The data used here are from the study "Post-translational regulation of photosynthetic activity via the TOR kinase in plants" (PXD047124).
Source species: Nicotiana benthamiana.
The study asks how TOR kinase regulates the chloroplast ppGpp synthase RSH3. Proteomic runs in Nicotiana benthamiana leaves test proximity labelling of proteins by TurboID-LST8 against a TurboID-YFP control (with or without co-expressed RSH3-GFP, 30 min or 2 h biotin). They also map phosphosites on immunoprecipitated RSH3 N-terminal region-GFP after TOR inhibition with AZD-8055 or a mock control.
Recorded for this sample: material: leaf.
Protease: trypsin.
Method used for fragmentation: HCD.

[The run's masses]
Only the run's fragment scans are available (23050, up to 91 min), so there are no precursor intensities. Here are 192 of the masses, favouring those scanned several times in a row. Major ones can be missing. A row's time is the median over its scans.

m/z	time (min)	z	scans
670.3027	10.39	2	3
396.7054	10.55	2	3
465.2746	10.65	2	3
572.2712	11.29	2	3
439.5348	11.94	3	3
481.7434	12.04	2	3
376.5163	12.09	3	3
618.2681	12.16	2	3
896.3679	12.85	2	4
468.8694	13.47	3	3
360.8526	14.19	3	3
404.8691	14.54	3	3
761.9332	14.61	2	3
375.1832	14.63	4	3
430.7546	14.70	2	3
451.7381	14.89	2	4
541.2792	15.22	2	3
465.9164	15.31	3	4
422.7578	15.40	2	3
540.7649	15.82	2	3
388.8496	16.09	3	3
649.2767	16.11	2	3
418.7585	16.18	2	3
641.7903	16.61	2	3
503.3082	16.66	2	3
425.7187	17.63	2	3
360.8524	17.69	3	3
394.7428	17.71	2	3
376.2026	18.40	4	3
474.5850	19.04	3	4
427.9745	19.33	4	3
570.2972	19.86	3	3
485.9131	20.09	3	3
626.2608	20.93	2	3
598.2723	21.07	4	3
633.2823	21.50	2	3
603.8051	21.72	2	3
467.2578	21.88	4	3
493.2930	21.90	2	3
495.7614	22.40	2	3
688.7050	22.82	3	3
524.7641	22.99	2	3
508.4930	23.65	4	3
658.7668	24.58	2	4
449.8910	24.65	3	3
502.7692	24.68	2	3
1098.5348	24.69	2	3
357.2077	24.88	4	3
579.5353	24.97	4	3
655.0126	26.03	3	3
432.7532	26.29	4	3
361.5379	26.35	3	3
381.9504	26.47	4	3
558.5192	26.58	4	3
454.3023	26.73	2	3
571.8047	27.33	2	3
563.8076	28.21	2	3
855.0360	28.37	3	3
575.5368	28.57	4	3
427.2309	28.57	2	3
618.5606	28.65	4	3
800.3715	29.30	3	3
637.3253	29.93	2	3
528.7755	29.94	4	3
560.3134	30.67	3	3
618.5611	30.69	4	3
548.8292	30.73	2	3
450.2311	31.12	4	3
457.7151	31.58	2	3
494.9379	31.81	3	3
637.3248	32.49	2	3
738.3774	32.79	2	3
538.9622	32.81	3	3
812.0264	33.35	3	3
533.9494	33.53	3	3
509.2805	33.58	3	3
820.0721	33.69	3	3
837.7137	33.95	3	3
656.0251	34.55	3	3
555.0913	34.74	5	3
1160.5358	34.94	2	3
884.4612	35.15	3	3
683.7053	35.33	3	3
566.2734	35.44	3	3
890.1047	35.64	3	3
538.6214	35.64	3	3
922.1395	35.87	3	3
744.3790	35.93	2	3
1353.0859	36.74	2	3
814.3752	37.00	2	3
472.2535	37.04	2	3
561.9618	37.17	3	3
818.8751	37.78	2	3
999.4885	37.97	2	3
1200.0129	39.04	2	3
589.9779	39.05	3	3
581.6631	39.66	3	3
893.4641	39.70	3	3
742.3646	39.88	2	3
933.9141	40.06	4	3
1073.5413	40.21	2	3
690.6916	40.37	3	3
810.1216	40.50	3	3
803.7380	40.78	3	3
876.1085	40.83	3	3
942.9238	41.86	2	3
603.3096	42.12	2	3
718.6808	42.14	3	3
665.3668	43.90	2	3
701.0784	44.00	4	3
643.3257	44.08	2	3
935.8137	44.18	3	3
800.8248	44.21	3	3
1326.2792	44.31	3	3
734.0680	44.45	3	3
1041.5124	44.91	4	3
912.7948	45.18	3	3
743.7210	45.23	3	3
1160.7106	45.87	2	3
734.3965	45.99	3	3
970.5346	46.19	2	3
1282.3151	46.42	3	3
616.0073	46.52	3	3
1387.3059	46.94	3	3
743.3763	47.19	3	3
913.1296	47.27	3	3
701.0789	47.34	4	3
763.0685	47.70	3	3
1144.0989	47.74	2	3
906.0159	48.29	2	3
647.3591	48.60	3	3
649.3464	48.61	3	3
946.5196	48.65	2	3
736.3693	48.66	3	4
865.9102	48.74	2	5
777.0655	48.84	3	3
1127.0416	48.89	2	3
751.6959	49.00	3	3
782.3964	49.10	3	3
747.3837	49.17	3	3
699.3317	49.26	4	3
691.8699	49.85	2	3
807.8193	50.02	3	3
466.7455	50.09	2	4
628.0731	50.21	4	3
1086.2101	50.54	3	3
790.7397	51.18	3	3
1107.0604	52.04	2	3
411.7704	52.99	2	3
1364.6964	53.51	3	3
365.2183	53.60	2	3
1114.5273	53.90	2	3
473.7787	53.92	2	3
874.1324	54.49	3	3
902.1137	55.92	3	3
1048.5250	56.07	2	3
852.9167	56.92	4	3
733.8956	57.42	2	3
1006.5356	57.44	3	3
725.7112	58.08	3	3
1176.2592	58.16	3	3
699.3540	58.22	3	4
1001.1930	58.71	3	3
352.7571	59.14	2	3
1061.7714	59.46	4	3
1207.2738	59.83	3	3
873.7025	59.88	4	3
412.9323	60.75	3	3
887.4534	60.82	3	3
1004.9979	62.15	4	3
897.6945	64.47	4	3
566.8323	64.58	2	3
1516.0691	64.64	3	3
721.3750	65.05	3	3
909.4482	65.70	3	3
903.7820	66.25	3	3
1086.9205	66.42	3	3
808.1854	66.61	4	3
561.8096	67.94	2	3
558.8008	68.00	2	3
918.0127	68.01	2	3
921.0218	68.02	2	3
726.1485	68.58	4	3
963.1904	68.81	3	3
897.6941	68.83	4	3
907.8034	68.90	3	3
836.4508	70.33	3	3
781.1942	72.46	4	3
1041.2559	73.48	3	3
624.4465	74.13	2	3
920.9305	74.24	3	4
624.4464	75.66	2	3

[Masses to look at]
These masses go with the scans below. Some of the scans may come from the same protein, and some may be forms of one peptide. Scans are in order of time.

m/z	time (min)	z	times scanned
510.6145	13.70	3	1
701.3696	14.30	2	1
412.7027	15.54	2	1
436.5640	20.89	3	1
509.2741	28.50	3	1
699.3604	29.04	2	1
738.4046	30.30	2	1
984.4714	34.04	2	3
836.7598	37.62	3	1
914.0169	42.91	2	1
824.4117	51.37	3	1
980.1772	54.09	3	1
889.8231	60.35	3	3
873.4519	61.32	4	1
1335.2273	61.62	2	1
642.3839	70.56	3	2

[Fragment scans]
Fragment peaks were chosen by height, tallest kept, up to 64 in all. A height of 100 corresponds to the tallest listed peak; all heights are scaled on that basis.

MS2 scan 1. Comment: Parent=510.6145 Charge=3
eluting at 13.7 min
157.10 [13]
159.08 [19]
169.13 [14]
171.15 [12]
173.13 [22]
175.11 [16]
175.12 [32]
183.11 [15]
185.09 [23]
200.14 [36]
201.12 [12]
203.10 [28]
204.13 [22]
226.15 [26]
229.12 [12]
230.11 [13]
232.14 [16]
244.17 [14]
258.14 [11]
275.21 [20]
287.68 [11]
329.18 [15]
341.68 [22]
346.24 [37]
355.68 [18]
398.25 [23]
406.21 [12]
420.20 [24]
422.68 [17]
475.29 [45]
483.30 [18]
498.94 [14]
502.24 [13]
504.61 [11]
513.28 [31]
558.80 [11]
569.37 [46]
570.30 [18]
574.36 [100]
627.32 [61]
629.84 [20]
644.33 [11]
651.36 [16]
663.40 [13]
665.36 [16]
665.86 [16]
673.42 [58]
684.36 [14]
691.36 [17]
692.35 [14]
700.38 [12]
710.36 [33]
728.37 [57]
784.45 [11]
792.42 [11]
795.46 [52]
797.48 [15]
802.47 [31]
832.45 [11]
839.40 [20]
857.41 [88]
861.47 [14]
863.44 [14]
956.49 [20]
Peak identities: {"internal GT": 159.08, "internal AK": 200.14, "internal EV-CO": 201.12, "internal EV": 229.12, "y2": 275.21, "y5++": 287.68, "internal EAK": 329.18, "y3": 346.24, "b7-H2O++": 355.68, "b3": 398.25, "b8-H2O++": 420.20, "y4": 475.29, "parent-H2O+++": 504.61, "b4": 513.28, "b5": 570.30, "y5": 574.36, "b6": 627.32, "y6": 673.42, "b13++": 692.35, "b7-H2O": 710.36, "b7": 728.37, "y7-H2O": 784.45, "y7": 802.47, "b8-H2O": 839.40, "b8": 857.41, "b9": 956.49}
Match: RIQDGGTEVVEAKK (99%)

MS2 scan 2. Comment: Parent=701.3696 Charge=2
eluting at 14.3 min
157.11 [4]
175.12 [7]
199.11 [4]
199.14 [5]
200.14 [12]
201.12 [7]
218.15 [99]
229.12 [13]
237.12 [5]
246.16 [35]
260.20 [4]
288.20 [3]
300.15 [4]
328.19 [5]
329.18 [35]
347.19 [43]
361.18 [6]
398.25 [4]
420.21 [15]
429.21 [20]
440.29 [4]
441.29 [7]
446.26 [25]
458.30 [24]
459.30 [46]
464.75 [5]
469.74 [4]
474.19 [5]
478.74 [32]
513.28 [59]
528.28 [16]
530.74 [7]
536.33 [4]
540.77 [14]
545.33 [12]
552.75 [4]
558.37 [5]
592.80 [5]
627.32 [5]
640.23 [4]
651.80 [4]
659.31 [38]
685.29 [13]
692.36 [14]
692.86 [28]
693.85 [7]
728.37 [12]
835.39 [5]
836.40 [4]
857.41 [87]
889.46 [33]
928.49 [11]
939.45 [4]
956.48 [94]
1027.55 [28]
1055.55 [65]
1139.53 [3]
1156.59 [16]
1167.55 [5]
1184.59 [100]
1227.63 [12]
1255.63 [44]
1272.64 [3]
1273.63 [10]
Relative to scan 1, the neutral mass is about 128.10 Da lighter. Shared peaks include that scan's b3, b4, b6, b7, b8 and b9. Moved by the same mass: scan 1's y3 to 218.15 (y2 here), y4 to 347.19 (y3 here), y5 to 446.26 (y4 here), y6 to 545.33 (y5 here).
Peak identities: {"internal VV": 199.14, "y2-H2O": 200.14, "y2-NH3": 201.12, "y2": 218.15, "internal EV": 229.12, "internal VEA": 300.15, "internal EVV": 328.19, "y3-H2O": 329.18, "y3": 347.19, "b3": 398.25, "b8-H2O++": 420.21, "b8++": 429.21, "y4": 446.26, "b9-H2O++": 469.74, "b9++": 478.74, "b4": 513.28, "b10++": 528.28, "y5": 545.33, "b11++": 592.80, "b6": 627.32, "parent-H2O++": 692.36, "parent-NH3++": 692.86, "b7": 728.37, "b8": 857.41, "y9": 889.46, "a9": 928.49, "b9-NH3": 939.45, "b9": 956.48, "a10": 1027.55, "b10": 1055.55, "a11": 1156.59, "b11-NH3": 1167.55, "b11": 1184.59, "y12-H2O": 1227.63, "b12": 1255.63}
Match: RIQDGGTEVVEAK (99%)

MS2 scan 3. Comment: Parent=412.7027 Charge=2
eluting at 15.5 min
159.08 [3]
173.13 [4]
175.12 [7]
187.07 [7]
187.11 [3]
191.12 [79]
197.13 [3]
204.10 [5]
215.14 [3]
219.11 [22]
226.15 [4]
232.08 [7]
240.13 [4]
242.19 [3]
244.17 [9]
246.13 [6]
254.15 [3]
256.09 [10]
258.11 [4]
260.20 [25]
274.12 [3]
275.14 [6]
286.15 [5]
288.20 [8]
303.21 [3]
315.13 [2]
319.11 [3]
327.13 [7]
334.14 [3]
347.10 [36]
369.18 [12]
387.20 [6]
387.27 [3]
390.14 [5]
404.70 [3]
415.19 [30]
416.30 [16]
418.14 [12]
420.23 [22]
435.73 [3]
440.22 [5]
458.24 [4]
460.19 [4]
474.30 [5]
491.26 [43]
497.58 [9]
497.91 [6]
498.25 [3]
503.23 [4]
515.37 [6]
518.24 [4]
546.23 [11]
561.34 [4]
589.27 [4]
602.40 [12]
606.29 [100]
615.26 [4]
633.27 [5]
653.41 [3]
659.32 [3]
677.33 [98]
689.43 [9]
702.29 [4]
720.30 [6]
Peak identities: {"internal AD-CO": 159.08, "internal AD": 187.07, "a2": 191.12, "b2": 219.11, "internal AC[Carbamidomethyl]": 232.08, "y2-H2O": 242.19, "internal C[Carbamidomethyl]L-CO": 246.13, "internal ADA": 258.11, "y2": 260.20, "internal C[Carbamidomethyl]L": 274.12, "b3": 334.14, "internal DAC[Carbamidomethyl]": 347.10, "internal ADAC[Carbamidomethyl]": 418.14, "y3": 420.23, "internal DAC[Carbamidomethyl]L": 460.19, "y4": 491.26, "y5": 606.29, "y6-H2O": 659.32, "y6": 677.33}
Match: FADAC[Carbamidomethyl]LK (99%)

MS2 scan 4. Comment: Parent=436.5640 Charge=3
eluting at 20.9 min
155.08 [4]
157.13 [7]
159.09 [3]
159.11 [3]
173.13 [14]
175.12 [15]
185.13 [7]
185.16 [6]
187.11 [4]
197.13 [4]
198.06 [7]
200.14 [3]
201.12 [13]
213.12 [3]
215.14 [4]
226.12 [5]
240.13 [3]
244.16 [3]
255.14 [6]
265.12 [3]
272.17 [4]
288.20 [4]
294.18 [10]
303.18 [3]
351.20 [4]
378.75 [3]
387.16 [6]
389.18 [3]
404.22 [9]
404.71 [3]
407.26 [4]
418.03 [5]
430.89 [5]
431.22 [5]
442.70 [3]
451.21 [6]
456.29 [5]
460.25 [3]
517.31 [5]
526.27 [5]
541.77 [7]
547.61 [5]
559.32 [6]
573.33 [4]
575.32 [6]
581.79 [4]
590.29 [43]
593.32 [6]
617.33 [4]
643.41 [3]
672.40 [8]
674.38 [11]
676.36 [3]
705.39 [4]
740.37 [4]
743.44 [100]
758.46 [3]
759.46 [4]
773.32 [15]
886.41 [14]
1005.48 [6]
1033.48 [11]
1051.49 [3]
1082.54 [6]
Peak identities: {"y2": 294.18, "y3": 407.26, "parent-NH3+++": 430.89, "parent-NH3+++ M+1": 431.22, "b8-NH3++": 442.70, "b8++": 451.21, "y9++": 541.77, "y10-NH3++": 581.79, "y10++": 590.29, "y9": 1082.54}
Match: KPGMTRDDLFK (90%)

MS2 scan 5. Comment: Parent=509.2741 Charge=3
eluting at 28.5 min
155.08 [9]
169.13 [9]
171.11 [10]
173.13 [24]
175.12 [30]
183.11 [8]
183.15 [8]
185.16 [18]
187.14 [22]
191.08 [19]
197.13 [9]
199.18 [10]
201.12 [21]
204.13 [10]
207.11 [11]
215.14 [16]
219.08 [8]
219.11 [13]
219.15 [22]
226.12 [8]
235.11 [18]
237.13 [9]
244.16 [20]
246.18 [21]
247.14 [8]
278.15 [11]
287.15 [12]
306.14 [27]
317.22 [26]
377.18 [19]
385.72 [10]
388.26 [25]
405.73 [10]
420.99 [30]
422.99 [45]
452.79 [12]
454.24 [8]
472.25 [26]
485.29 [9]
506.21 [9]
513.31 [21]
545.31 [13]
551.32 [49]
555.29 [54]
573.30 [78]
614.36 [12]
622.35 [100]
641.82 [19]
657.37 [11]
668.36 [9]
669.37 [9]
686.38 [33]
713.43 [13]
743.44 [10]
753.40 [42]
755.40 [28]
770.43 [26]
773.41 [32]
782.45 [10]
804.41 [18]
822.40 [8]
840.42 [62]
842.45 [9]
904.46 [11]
Peak identities: {"internal AV": 171.11, "internal LS-CO": 173.13, "internal LS-H2O": 183.11, "internal TL-CO": 187.14, "internal SM-CO": 191.08, "internal TL-H2O": 197.13, "internal LS": 201.12, "internal AY-CO": 207.11, "internal TL": 215.14, "internal SM": 219.08, "internal AY": 235.11, "y2": 246.18, "b7-H2O++": 278.15, "b7++": 287.15, "internal AYA": 306.14, "y3": 317.22, "internal AYAA": 377.18, "y4": 388.26, "b6-H2O": 454.24, "b6": 472.25, "y5": 551.32, "b7-H2O": 555.29, "b7": 573.30, "y6": 622.35, "b8-H2O": 668.36, "b8": 686.38, "y7": 753.40, "b9-H2O": 755.40, "b9": 773.41, "y8-H2O": 822.40, "y8": 840.42, "b10": 904.46}
Match: KGAGSATLSMAYAAVK (99%)

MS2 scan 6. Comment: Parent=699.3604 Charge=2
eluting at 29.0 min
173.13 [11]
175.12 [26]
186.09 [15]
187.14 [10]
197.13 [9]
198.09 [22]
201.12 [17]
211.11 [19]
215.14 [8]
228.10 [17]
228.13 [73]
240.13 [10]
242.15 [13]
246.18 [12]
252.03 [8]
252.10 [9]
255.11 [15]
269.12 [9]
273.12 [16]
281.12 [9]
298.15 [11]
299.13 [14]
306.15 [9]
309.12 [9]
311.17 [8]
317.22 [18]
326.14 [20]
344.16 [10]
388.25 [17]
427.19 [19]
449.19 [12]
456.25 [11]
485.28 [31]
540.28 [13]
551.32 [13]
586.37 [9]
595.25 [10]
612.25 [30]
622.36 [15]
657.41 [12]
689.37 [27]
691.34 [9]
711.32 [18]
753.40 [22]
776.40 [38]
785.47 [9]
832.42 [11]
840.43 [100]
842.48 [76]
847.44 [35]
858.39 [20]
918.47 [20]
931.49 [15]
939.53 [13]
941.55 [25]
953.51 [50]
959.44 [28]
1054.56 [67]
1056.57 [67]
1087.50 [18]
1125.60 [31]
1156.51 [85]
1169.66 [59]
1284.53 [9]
Against scan 5, the neutral mass is about 128.09 Da lighter. Recurring here: that scan's y2, y3, y4, y5, y6, y7 and y8. Shifted by that mass: that scan's b6 to 344.16 (b5 here).
Peak identities: {"b3": 186.09, "internal AAV": 242.15, "y2": 246.18, "b4-H2O": 255.11, "b4": 273.12, "internal AYA": 306.15, "y3": 317.22, "b5-H2O": 326.14, "b5": 344.16, "y4": 388.25, "b6-H2O": 427.19, "b7-H2O": 540.28, "y5": 551.32, "y6": 622.36, "y7": 753.40, "y8": 840.43, "y9": 953.51, "y10": 1054.56, "y11": 1125.60}
Match: GAGSATLSMAYAAVK (99%)

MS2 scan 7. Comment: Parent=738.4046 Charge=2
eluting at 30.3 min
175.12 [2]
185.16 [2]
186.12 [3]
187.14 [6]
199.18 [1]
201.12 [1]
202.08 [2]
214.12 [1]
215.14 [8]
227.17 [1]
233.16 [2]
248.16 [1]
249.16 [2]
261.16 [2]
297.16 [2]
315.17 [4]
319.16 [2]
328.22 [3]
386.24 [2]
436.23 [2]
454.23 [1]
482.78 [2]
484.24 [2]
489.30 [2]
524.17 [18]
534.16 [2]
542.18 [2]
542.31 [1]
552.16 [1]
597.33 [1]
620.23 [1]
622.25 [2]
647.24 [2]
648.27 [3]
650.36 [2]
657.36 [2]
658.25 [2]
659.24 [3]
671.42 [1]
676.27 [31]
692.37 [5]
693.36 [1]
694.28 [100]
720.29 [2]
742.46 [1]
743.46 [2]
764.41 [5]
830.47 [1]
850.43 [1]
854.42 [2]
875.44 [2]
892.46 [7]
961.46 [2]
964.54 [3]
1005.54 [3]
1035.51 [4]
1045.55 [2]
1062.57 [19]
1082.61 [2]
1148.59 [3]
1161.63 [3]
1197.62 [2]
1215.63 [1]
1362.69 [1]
Peak identities: {"y1": 175.12, "b2": 201.12, "b3-H2O": 297.16, "b3": 315.17, "y3": 436.23, "b5-NH3": 454.23, "y5": 650.36, "y6": 764.41, "y7-NH3": 875.44, "y7": 892.46, "y8": 1005.54, "y9-NH3": 1045.55, "y9": 1062.57, "y10": 1161.63, "y12": 1362.69}
Match: ISNVGLQNTLNFR (99%)

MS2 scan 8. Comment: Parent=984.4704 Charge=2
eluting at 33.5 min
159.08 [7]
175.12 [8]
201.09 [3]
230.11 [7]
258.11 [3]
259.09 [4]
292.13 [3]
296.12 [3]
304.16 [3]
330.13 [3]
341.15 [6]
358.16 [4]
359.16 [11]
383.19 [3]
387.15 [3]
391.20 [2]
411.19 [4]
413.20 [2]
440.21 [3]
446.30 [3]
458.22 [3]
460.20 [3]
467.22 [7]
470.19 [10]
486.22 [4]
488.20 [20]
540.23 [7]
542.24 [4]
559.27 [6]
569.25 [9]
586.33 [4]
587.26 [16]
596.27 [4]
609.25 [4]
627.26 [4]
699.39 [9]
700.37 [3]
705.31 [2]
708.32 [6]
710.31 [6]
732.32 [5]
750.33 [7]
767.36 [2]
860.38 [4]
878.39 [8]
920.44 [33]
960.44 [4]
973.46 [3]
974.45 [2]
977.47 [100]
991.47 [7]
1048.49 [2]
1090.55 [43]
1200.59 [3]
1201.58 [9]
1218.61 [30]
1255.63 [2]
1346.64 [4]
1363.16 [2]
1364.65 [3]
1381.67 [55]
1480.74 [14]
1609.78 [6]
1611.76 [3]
Peak identities: {"b2": 159.08, "y1": 175.12, "internal AE": 201.09, "b3": 230.11, "internal GAE": 258.11, "internal EE": 259.09, "internal YQ": 292.13, "y2": 304.16, "internal AEE": 330.13, "b4-H2O": 341.15, "internal EEV": 358.16, "b4": 359.16, "internal GAEE": 387.15, "internal VYQ": 391.20, "a5": 460.20, "y3": 467.22, "b5-H2O": 470.19, "b5": 488.20, "a6": 559.27, "b6-H2O": 569.25, "b6": 587.26, "y4": 596.27, "y5": 710.31, "b7-H2O": 732.32, "b7": 750.33, "b8-H2O": 860.38, "b8": 878.39, "y7": 920.44, "y8-NH3": 960.44, "b9-H2O": 973.46, "y8": 977.47, "b9": 991.47, "b10": 1048.49, "y9": 1090.55, "y10-H2O": 1200.59, "y10-NH3": 1201.58, "y10": 1218.61, "y11-NH3": 1364.65, "y11": 1381.67, "y12": 1480.74, "y13": 1609.78}
Match: TGAEEVYQLGPLNEYER (99%)

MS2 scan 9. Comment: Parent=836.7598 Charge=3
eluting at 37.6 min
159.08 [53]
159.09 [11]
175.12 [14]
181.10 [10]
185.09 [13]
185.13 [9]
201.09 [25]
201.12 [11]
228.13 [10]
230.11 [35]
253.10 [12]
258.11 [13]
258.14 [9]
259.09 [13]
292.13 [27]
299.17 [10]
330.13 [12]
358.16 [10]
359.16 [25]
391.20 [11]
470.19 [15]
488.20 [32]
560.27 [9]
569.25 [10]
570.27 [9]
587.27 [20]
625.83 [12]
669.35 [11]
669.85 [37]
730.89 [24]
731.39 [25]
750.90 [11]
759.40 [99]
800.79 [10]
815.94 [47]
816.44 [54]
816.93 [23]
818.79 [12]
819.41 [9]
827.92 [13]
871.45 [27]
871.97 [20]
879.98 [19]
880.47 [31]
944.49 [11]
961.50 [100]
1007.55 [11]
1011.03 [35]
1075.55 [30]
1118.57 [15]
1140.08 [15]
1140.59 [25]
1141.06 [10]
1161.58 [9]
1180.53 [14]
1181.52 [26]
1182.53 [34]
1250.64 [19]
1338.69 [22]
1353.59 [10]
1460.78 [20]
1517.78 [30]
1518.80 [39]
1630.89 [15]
Compared with scan 8, this peptide measures about 540.33 Da heavier. The peaks in common include that scan's b2, b3, b4, b5 and b6. Shifted by that mass: that scan's y3 to 1007.55 (y8 here), y5 to 1250.64 (y10 here), y7 to 1460.78 (y12 here), y8 to 1517.78 (y13 here), y9 to 1630.89 (y14 here).
Peak identities: {"b2": 159.08, "internal AE": 201.09, "internal LN": 228.13, "b3": 230.11, "internal GAE": 258.11, "y2-H2O": 258.14, "internal EE": 259.09, "internal YQ": 292.13, "internal QLG": 299.17, "internal AEE": 330.13, "internal EEV": 358.16, "b4": 359.16, "internal VYQ": 391.20, "b5-H2O": 470.19, "b5": 488.20, "b6-H2O": 569.25, "b6": 587.27, "y10++": 625.83, "y12++": 730.89, "y12++ M+1": 731.39, "y13-NH3++": 750.90, "y13++": 759.40, "y14++": 815.94, "y14++ M+1": 816.44, "y15-NH3++": 871.45, "y15++": 879.98, "y15++ M+1": 880.47, "y16++": 961.50, "y8": 1007.55, "y17++": 1011.03, "y18++": 1075.55, "y9-H2O": 1118.57, "y19++": 1140.08, "y19++ M+1": 1140.59, "y10": 1250.64, "y12": 1460.78, "y13": 1517.78, "y14": 1630.89}
Match: TGAEEVYQLGPLNEYERIGLEK (99%)

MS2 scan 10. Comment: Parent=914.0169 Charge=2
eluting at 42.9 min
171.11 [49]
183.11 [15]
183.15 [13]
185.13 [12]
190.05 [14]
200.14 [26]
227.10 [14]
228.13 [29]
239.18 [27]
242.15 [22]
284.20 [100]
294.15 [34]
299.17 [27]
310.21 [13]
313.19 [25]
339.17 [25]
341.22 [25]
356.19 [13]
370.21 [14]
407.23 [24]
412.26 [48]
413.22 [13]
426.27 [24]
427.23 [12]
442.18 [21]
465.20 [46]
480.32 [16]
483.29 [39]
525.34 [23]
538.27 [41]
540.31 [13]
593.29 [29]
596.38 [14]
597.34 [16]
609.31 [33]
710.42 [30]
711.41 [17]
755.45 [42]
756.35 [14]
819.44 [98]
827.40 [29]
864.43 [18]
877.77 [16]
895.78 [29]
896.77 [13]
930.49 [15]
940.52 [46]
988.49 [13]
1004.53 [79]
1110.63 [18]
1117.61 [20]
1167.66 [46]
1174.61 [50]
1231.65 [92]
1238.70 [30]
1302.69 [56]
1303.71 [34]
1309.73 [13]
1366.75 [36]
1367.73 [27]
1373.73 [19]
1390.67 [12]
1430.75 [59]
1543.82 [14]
Peak identities: {"b2": 171.11, "internal AI": 185.13, "internal GGI": 228.13, "internal LGA": 242.15, "b3": 284.20, "y2": 294.15, "internal IGQ": 299.17, "internal LGAA": 313.19, "internal GIGQ": 356.19, "y3": 407.23, "b6": 525.34, "y4": 538.27, "b7": 596.38, "y5": 609.31, "b9": 710.42, "y7-CH4SO": 755.45, "y7": 819.44, "y8-NH3": 930.49, "y9-CH4SO": 940.52, "y9": 1004.53, "y11-CH4SO": 1110.63, "y10": 1117.61, "y12-CH4SO": 1167.66, "y12": 1231.65, "y13": 1302.69, "y14-CH4SO": 1309.73, "y15-CH4SO": 1366.75, "y14": 1373.73, "y15": 1430.75, "y16": 1543.82}
Match: VAILGAAGGIGQPLAMLM[Oxidation]K (99%)

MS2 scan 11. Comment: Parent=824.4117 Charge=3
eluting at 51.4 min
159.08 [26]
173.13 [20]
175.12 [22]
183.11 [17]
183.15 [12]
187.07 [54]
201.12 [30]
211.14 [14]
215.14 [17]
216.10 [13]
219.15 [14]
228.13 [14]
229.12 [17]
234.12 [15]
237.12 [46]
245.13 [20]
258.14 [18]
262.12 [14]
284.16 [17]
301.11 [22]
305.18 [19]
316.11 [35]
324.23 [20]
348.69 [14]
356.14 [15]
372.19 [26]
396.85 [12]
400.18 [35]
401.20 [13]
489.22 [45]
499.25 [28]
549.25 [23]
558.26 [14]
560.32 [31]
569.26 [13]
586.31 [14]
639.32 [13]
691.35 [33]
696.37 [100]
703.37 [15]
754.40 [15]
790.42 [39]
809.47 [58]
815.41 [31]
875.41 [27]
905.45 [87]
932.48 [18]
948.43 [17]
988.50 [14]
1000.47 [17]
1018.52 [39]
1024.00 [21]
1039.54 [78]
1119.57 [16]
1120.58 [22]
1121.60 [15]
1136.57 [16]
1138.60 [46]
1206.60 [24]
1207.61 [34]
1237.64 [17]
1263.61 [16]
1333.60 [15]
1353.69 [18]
Peak identities: {"a3": 216.10, "internal AGV": 228.13, "internal VAS": 258.14, "b4": 301.11, "y3": 305.18, "y6++": 348.69, "a5": 372.19, "b5": 400.18, "b6": 499.25, "y6": 696.37, "y7": 809.47, "b10": 948.43, "y9": 1039.54, "y10-NH3": 1121.60, "y10": 1138.60, "y23++": 1207.61, "b14": 1333.60, "y12": 1353.69}
Match: GDAGVVAC[Carbamidomethyl]AFVASQVTELPFFASK (90%)

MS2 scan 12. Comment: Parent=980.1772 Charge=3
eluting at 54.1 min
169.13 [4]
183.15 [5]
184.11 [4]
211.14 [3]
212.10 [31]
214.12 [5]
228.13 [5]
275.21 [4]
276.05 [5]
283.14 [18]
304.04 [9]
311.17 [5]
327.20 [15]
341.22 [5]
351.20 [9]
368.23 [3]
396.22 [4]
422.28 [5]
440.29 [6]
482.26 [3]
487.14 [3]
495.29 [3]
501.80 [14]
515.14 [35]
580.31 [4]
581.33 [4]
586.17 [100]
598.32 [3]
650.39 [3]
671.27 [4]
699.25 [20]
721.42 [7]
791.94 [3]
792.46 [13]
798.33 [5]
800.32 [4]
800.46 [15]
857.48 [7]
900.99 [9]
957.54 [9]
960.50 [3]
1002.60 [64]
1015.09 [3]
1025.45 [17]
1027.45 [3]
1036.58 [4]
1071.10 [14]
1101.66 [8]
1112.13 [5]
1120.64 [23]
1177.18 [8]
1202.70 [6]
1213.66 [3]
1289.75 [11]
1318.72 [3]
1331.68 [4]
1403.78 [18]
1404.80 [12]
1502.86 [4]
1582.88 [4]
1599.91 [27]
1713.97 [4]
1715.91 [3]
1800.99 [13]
Peak identities: {"internal PI-CO": 183.15, "internal PN-CO": 184.11, "internal PI": 211.14, "internal PN": 212.10, "internal VN": 214.12, "internal NL": 228.13, "y2": 275.21, "a2": 276.05, "internal PNA": 283.14, "b2": 304.04, "internal NPV": 311.17, "internal IVN": 327.20, "internal NLI": 341.22, "internal PNAI": 396.22, "y3": 422.28, "internal IVNL": 440.29, "internal PIAAE": 482.26, "a4": 487.14, "internal PNAIV": 495.29, "y9++": 501.80, "b4": 515.14, "internal PIAAEV": 581.33, "b5": 586.17, "internal PVNSTV": 598.32, "y5": 650.39, "a6": 671.27, "b6": 699.25, "y6": 721.42, "y15-NH3++": 791.94, "y7": 792.46, "b7": 798.33, "y15++": 800.46, "y16++": 857.48, "y17++": 900.99, "y18++": 957.54, "y9": 1002.60, "b9": 1025.45, "y20++": 1071.10, "y10": 1101.66, "y21-NH3++": 1112.13, "y21++": 1120.64, "y22++": 1177.18, "y11": 1202.70, "y12": 1289.75, "y13": 1403.78, "y14": 1502.86, "y15-NH3": 1582.88, "y15": 1599.91, "y16": 1713.97, "y17": 1800.99}
Match: C[Pyro-carbamidomethyl]C[Carbamidomethyl]PNAIVNLISNPVNSTVPIAAEVFKK (90%)

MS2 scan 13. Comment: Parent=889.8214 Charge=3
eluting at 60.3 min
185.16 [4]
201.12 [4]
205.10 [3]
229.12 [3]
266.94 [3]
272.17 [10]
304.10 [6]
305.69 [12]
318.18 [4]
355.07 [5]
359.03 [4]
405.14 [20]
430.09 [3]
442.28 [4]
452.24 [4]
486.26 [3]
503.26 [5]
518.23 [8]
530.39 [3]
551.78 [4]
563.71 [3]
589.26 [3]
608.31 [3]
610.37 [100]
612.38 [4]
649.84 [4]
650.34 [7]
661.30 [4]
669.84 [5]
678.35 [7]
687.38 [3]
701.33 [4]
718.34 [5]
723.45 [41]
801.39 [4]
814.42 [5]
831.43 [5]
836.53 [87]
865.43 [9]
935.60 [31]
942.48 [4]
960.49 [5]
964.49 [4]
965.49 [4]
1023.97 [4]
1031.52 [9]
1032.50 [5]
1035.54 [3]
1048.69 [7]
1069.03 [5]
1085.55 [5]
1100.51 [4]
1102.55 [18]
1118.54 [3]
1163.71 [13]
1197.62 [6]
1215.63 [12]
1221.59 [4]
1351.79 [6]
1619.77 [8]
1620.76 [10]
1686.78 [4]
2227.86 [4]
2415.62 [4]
Peak identities: {"internal DL-CO": 201.12, "b2": 205.10, "internal DL": 229.12, "y2": 272.17, "internal GMD": 304.10, "y6++": 305.69, "b3": 318.18, "internal TGMD": 405.14, "y4": 442.28, "b5": 503.26, "y6": 610.37, "b7-NH3": 701.33, "b7": 718.34, "y7": 723.45, "b8-NH3": 814.42, "b8": 831.43, "y8": 836.53, "y9": 935.60, "b9-H2O": 942.48, "b10": 1031.52, "y10": 1048.69, "b11": 1102.55, "y11": 1163.71, "b12-H2O": 1197.62, "b12": 1215.63, "y13": 1351.79, "b16": 1619.77, "b16 M+1": 1620.76}
Match: GFLGQSQLEAALTGMDLVIIPAGIPR (99%)

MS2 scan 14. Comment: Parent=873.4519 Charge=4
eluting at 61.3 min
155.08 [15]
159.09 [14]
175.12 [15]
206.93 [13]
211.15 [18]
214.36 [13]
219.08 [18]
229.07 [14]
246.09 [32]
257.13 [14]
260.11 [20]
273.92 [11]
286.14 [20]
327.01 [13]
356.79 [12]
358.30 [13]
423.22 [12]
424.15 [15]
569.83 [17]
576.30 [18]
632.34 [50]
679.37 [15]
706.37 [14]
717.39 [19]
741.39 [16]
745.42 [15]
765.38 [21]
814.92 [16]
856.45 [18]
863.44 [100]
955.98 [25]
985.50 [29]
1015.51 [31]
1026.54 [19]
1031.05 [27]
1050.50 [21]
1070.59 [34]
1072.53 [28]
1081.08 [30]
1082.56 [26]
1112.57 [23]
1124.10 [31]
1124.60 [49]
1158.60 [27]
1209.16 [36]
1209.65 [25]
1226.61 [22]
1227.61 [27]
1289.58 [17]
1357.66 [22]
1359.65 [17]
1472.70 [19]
Peak identities: {"y1": 175.12, "b2-NH3": 229.07, "b2": 246.09, "y7": 717.39, "b7": 741.39, "y16++": 814.92, "y17++": 863.44, "y19++": 955.98, "y9": 985.50, "y10": 1072.53, "y31+++": 1082.56, "y22++": 1112.57, "y14": 1472.70}
Match: MNPLVSVLHLYDVVNAPGVTADISHMDTGAVVR (90%)

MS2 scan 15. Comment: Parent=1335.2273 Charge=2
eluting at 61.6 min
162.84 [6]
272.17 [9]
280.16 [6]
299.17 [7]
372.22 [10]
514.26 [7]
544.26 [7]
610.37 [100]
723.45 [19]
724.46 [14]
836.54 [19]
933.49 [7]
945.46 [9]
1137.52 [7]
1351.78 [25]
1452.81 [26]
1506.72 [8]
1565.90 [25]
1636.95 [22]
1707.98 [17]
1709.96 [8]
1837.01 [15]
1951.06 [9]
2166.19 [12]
Peak identities: {"y2": 272.17, "internal LGQ": 299.17, "y6": 610.37, "y7": 723.45, "y8": 836.54, "y13": 1351.78, "y14": 1452.81, "y15": 1565.90, "y16": 1636.95, "y17": 1707.98, "y18": 1837.01, "y21": 2166.19}
Match: GFLGQSELEAALTGMDLVIIPAGIPR with an M+1 precursor (90%)

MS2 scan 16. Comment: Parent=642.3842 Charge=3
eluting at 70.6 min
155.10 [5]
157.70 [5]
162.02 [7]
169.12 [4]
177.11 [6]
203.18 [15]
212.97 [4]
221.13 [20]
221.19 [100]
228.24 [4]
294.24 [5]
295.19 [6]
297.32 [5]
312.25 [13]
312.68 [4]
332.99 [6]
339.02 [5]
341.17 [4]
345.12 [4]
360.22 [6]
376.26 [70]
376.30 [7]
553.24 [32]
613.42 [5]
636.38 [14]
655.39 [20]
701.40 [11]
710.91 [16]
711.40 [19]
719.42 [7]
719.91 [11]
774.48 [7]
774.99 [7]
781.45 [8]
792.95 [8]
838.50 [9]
Peak identities: no ion series assigned
Match: unknown

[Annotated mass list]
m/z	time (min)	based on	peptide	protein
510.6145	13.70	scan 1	RIQDGGTEVVEAKK	malate dehydrogenase (A0A1S4AGW0)
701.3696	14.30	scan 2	RIQDGGTEVVEAK	malate dehydrogenase (A0A1S4AGW0)
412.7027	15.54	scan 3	FADAC[Carbamidomethyl]LK	malate dehydrogenase (A0A1S4AGW0)
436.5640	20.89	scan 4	KPGMTRDDLFK	malate dehydrogenase (A0A1S4AGW0)
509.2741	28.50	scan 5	KGAGSATLSMAYAAVK	malate dehydrogenase (A0A1S4AGW0)
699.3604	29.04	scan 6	GAGSATLSMAYAAVK	malate dehydrogenase (A0A1S4AGW0)
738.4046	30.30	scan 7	ISNVGLQNTLNFR	L-ascorbate oxidase homolog (A0A1U7V9I0)
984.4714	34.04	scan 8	TGAEEVYQLGPLNEYER	malate dehydrogenase (A0A1S4AGW0)
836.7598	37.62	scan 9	TGAEEVYQLGPLNEYERIGLEK	malate dehydrogenase (A0A1S4AGW0)
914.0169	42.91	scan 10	VAILGAAGGIGQPLAMLM[Oxidation]K	malate dehydrogenase (A0A1S4AGW0)
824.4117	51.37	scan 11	GDAGVVAC[Carbamidomethyl]AFVASQVTELPFFASK	malate dehydrogenase (A0A1S4AGW0)
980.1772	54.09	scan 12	C[Pyro-carbamidomethyl]C[Carbamidomethyl]PNAIVNLISNPVNSTVPIAAEVFKK	malate dehydrogenase (A0A1S4AGW0)
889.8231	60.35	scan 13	GFLGQSQLEAALTGMDLVIIPAGIPR	malate dehydrogenase (A0A1S4AGW0)
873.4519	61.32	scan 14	MNPLVSVLHLYDVVNAPGVTADISHMDTGAVVR	malate dehydrogenase (A0A1S4AGW0)
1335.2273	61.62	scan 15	GFLGQSELEAALTGMDLVIIPAGIPR with an M+1 precursor	malate dehydrogenase (A0A1S4AGW0) (or a close relative)
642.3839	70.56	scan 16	not assigned	-

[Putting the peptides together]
- Scans 1, 2, 3, 4, 5, 6, 8, 9, 10, 11, 12, 13, 14 and 15: 14 peptides of malate dehydrogenase (LOC107797501, A0A1S4AGW0, Nicotiana tabacum). These scans cover residues 48-136, 152-178, 250-285, 289-312 and 318-339 of its 357 residues. 1 of the peptides could also come from a close relative.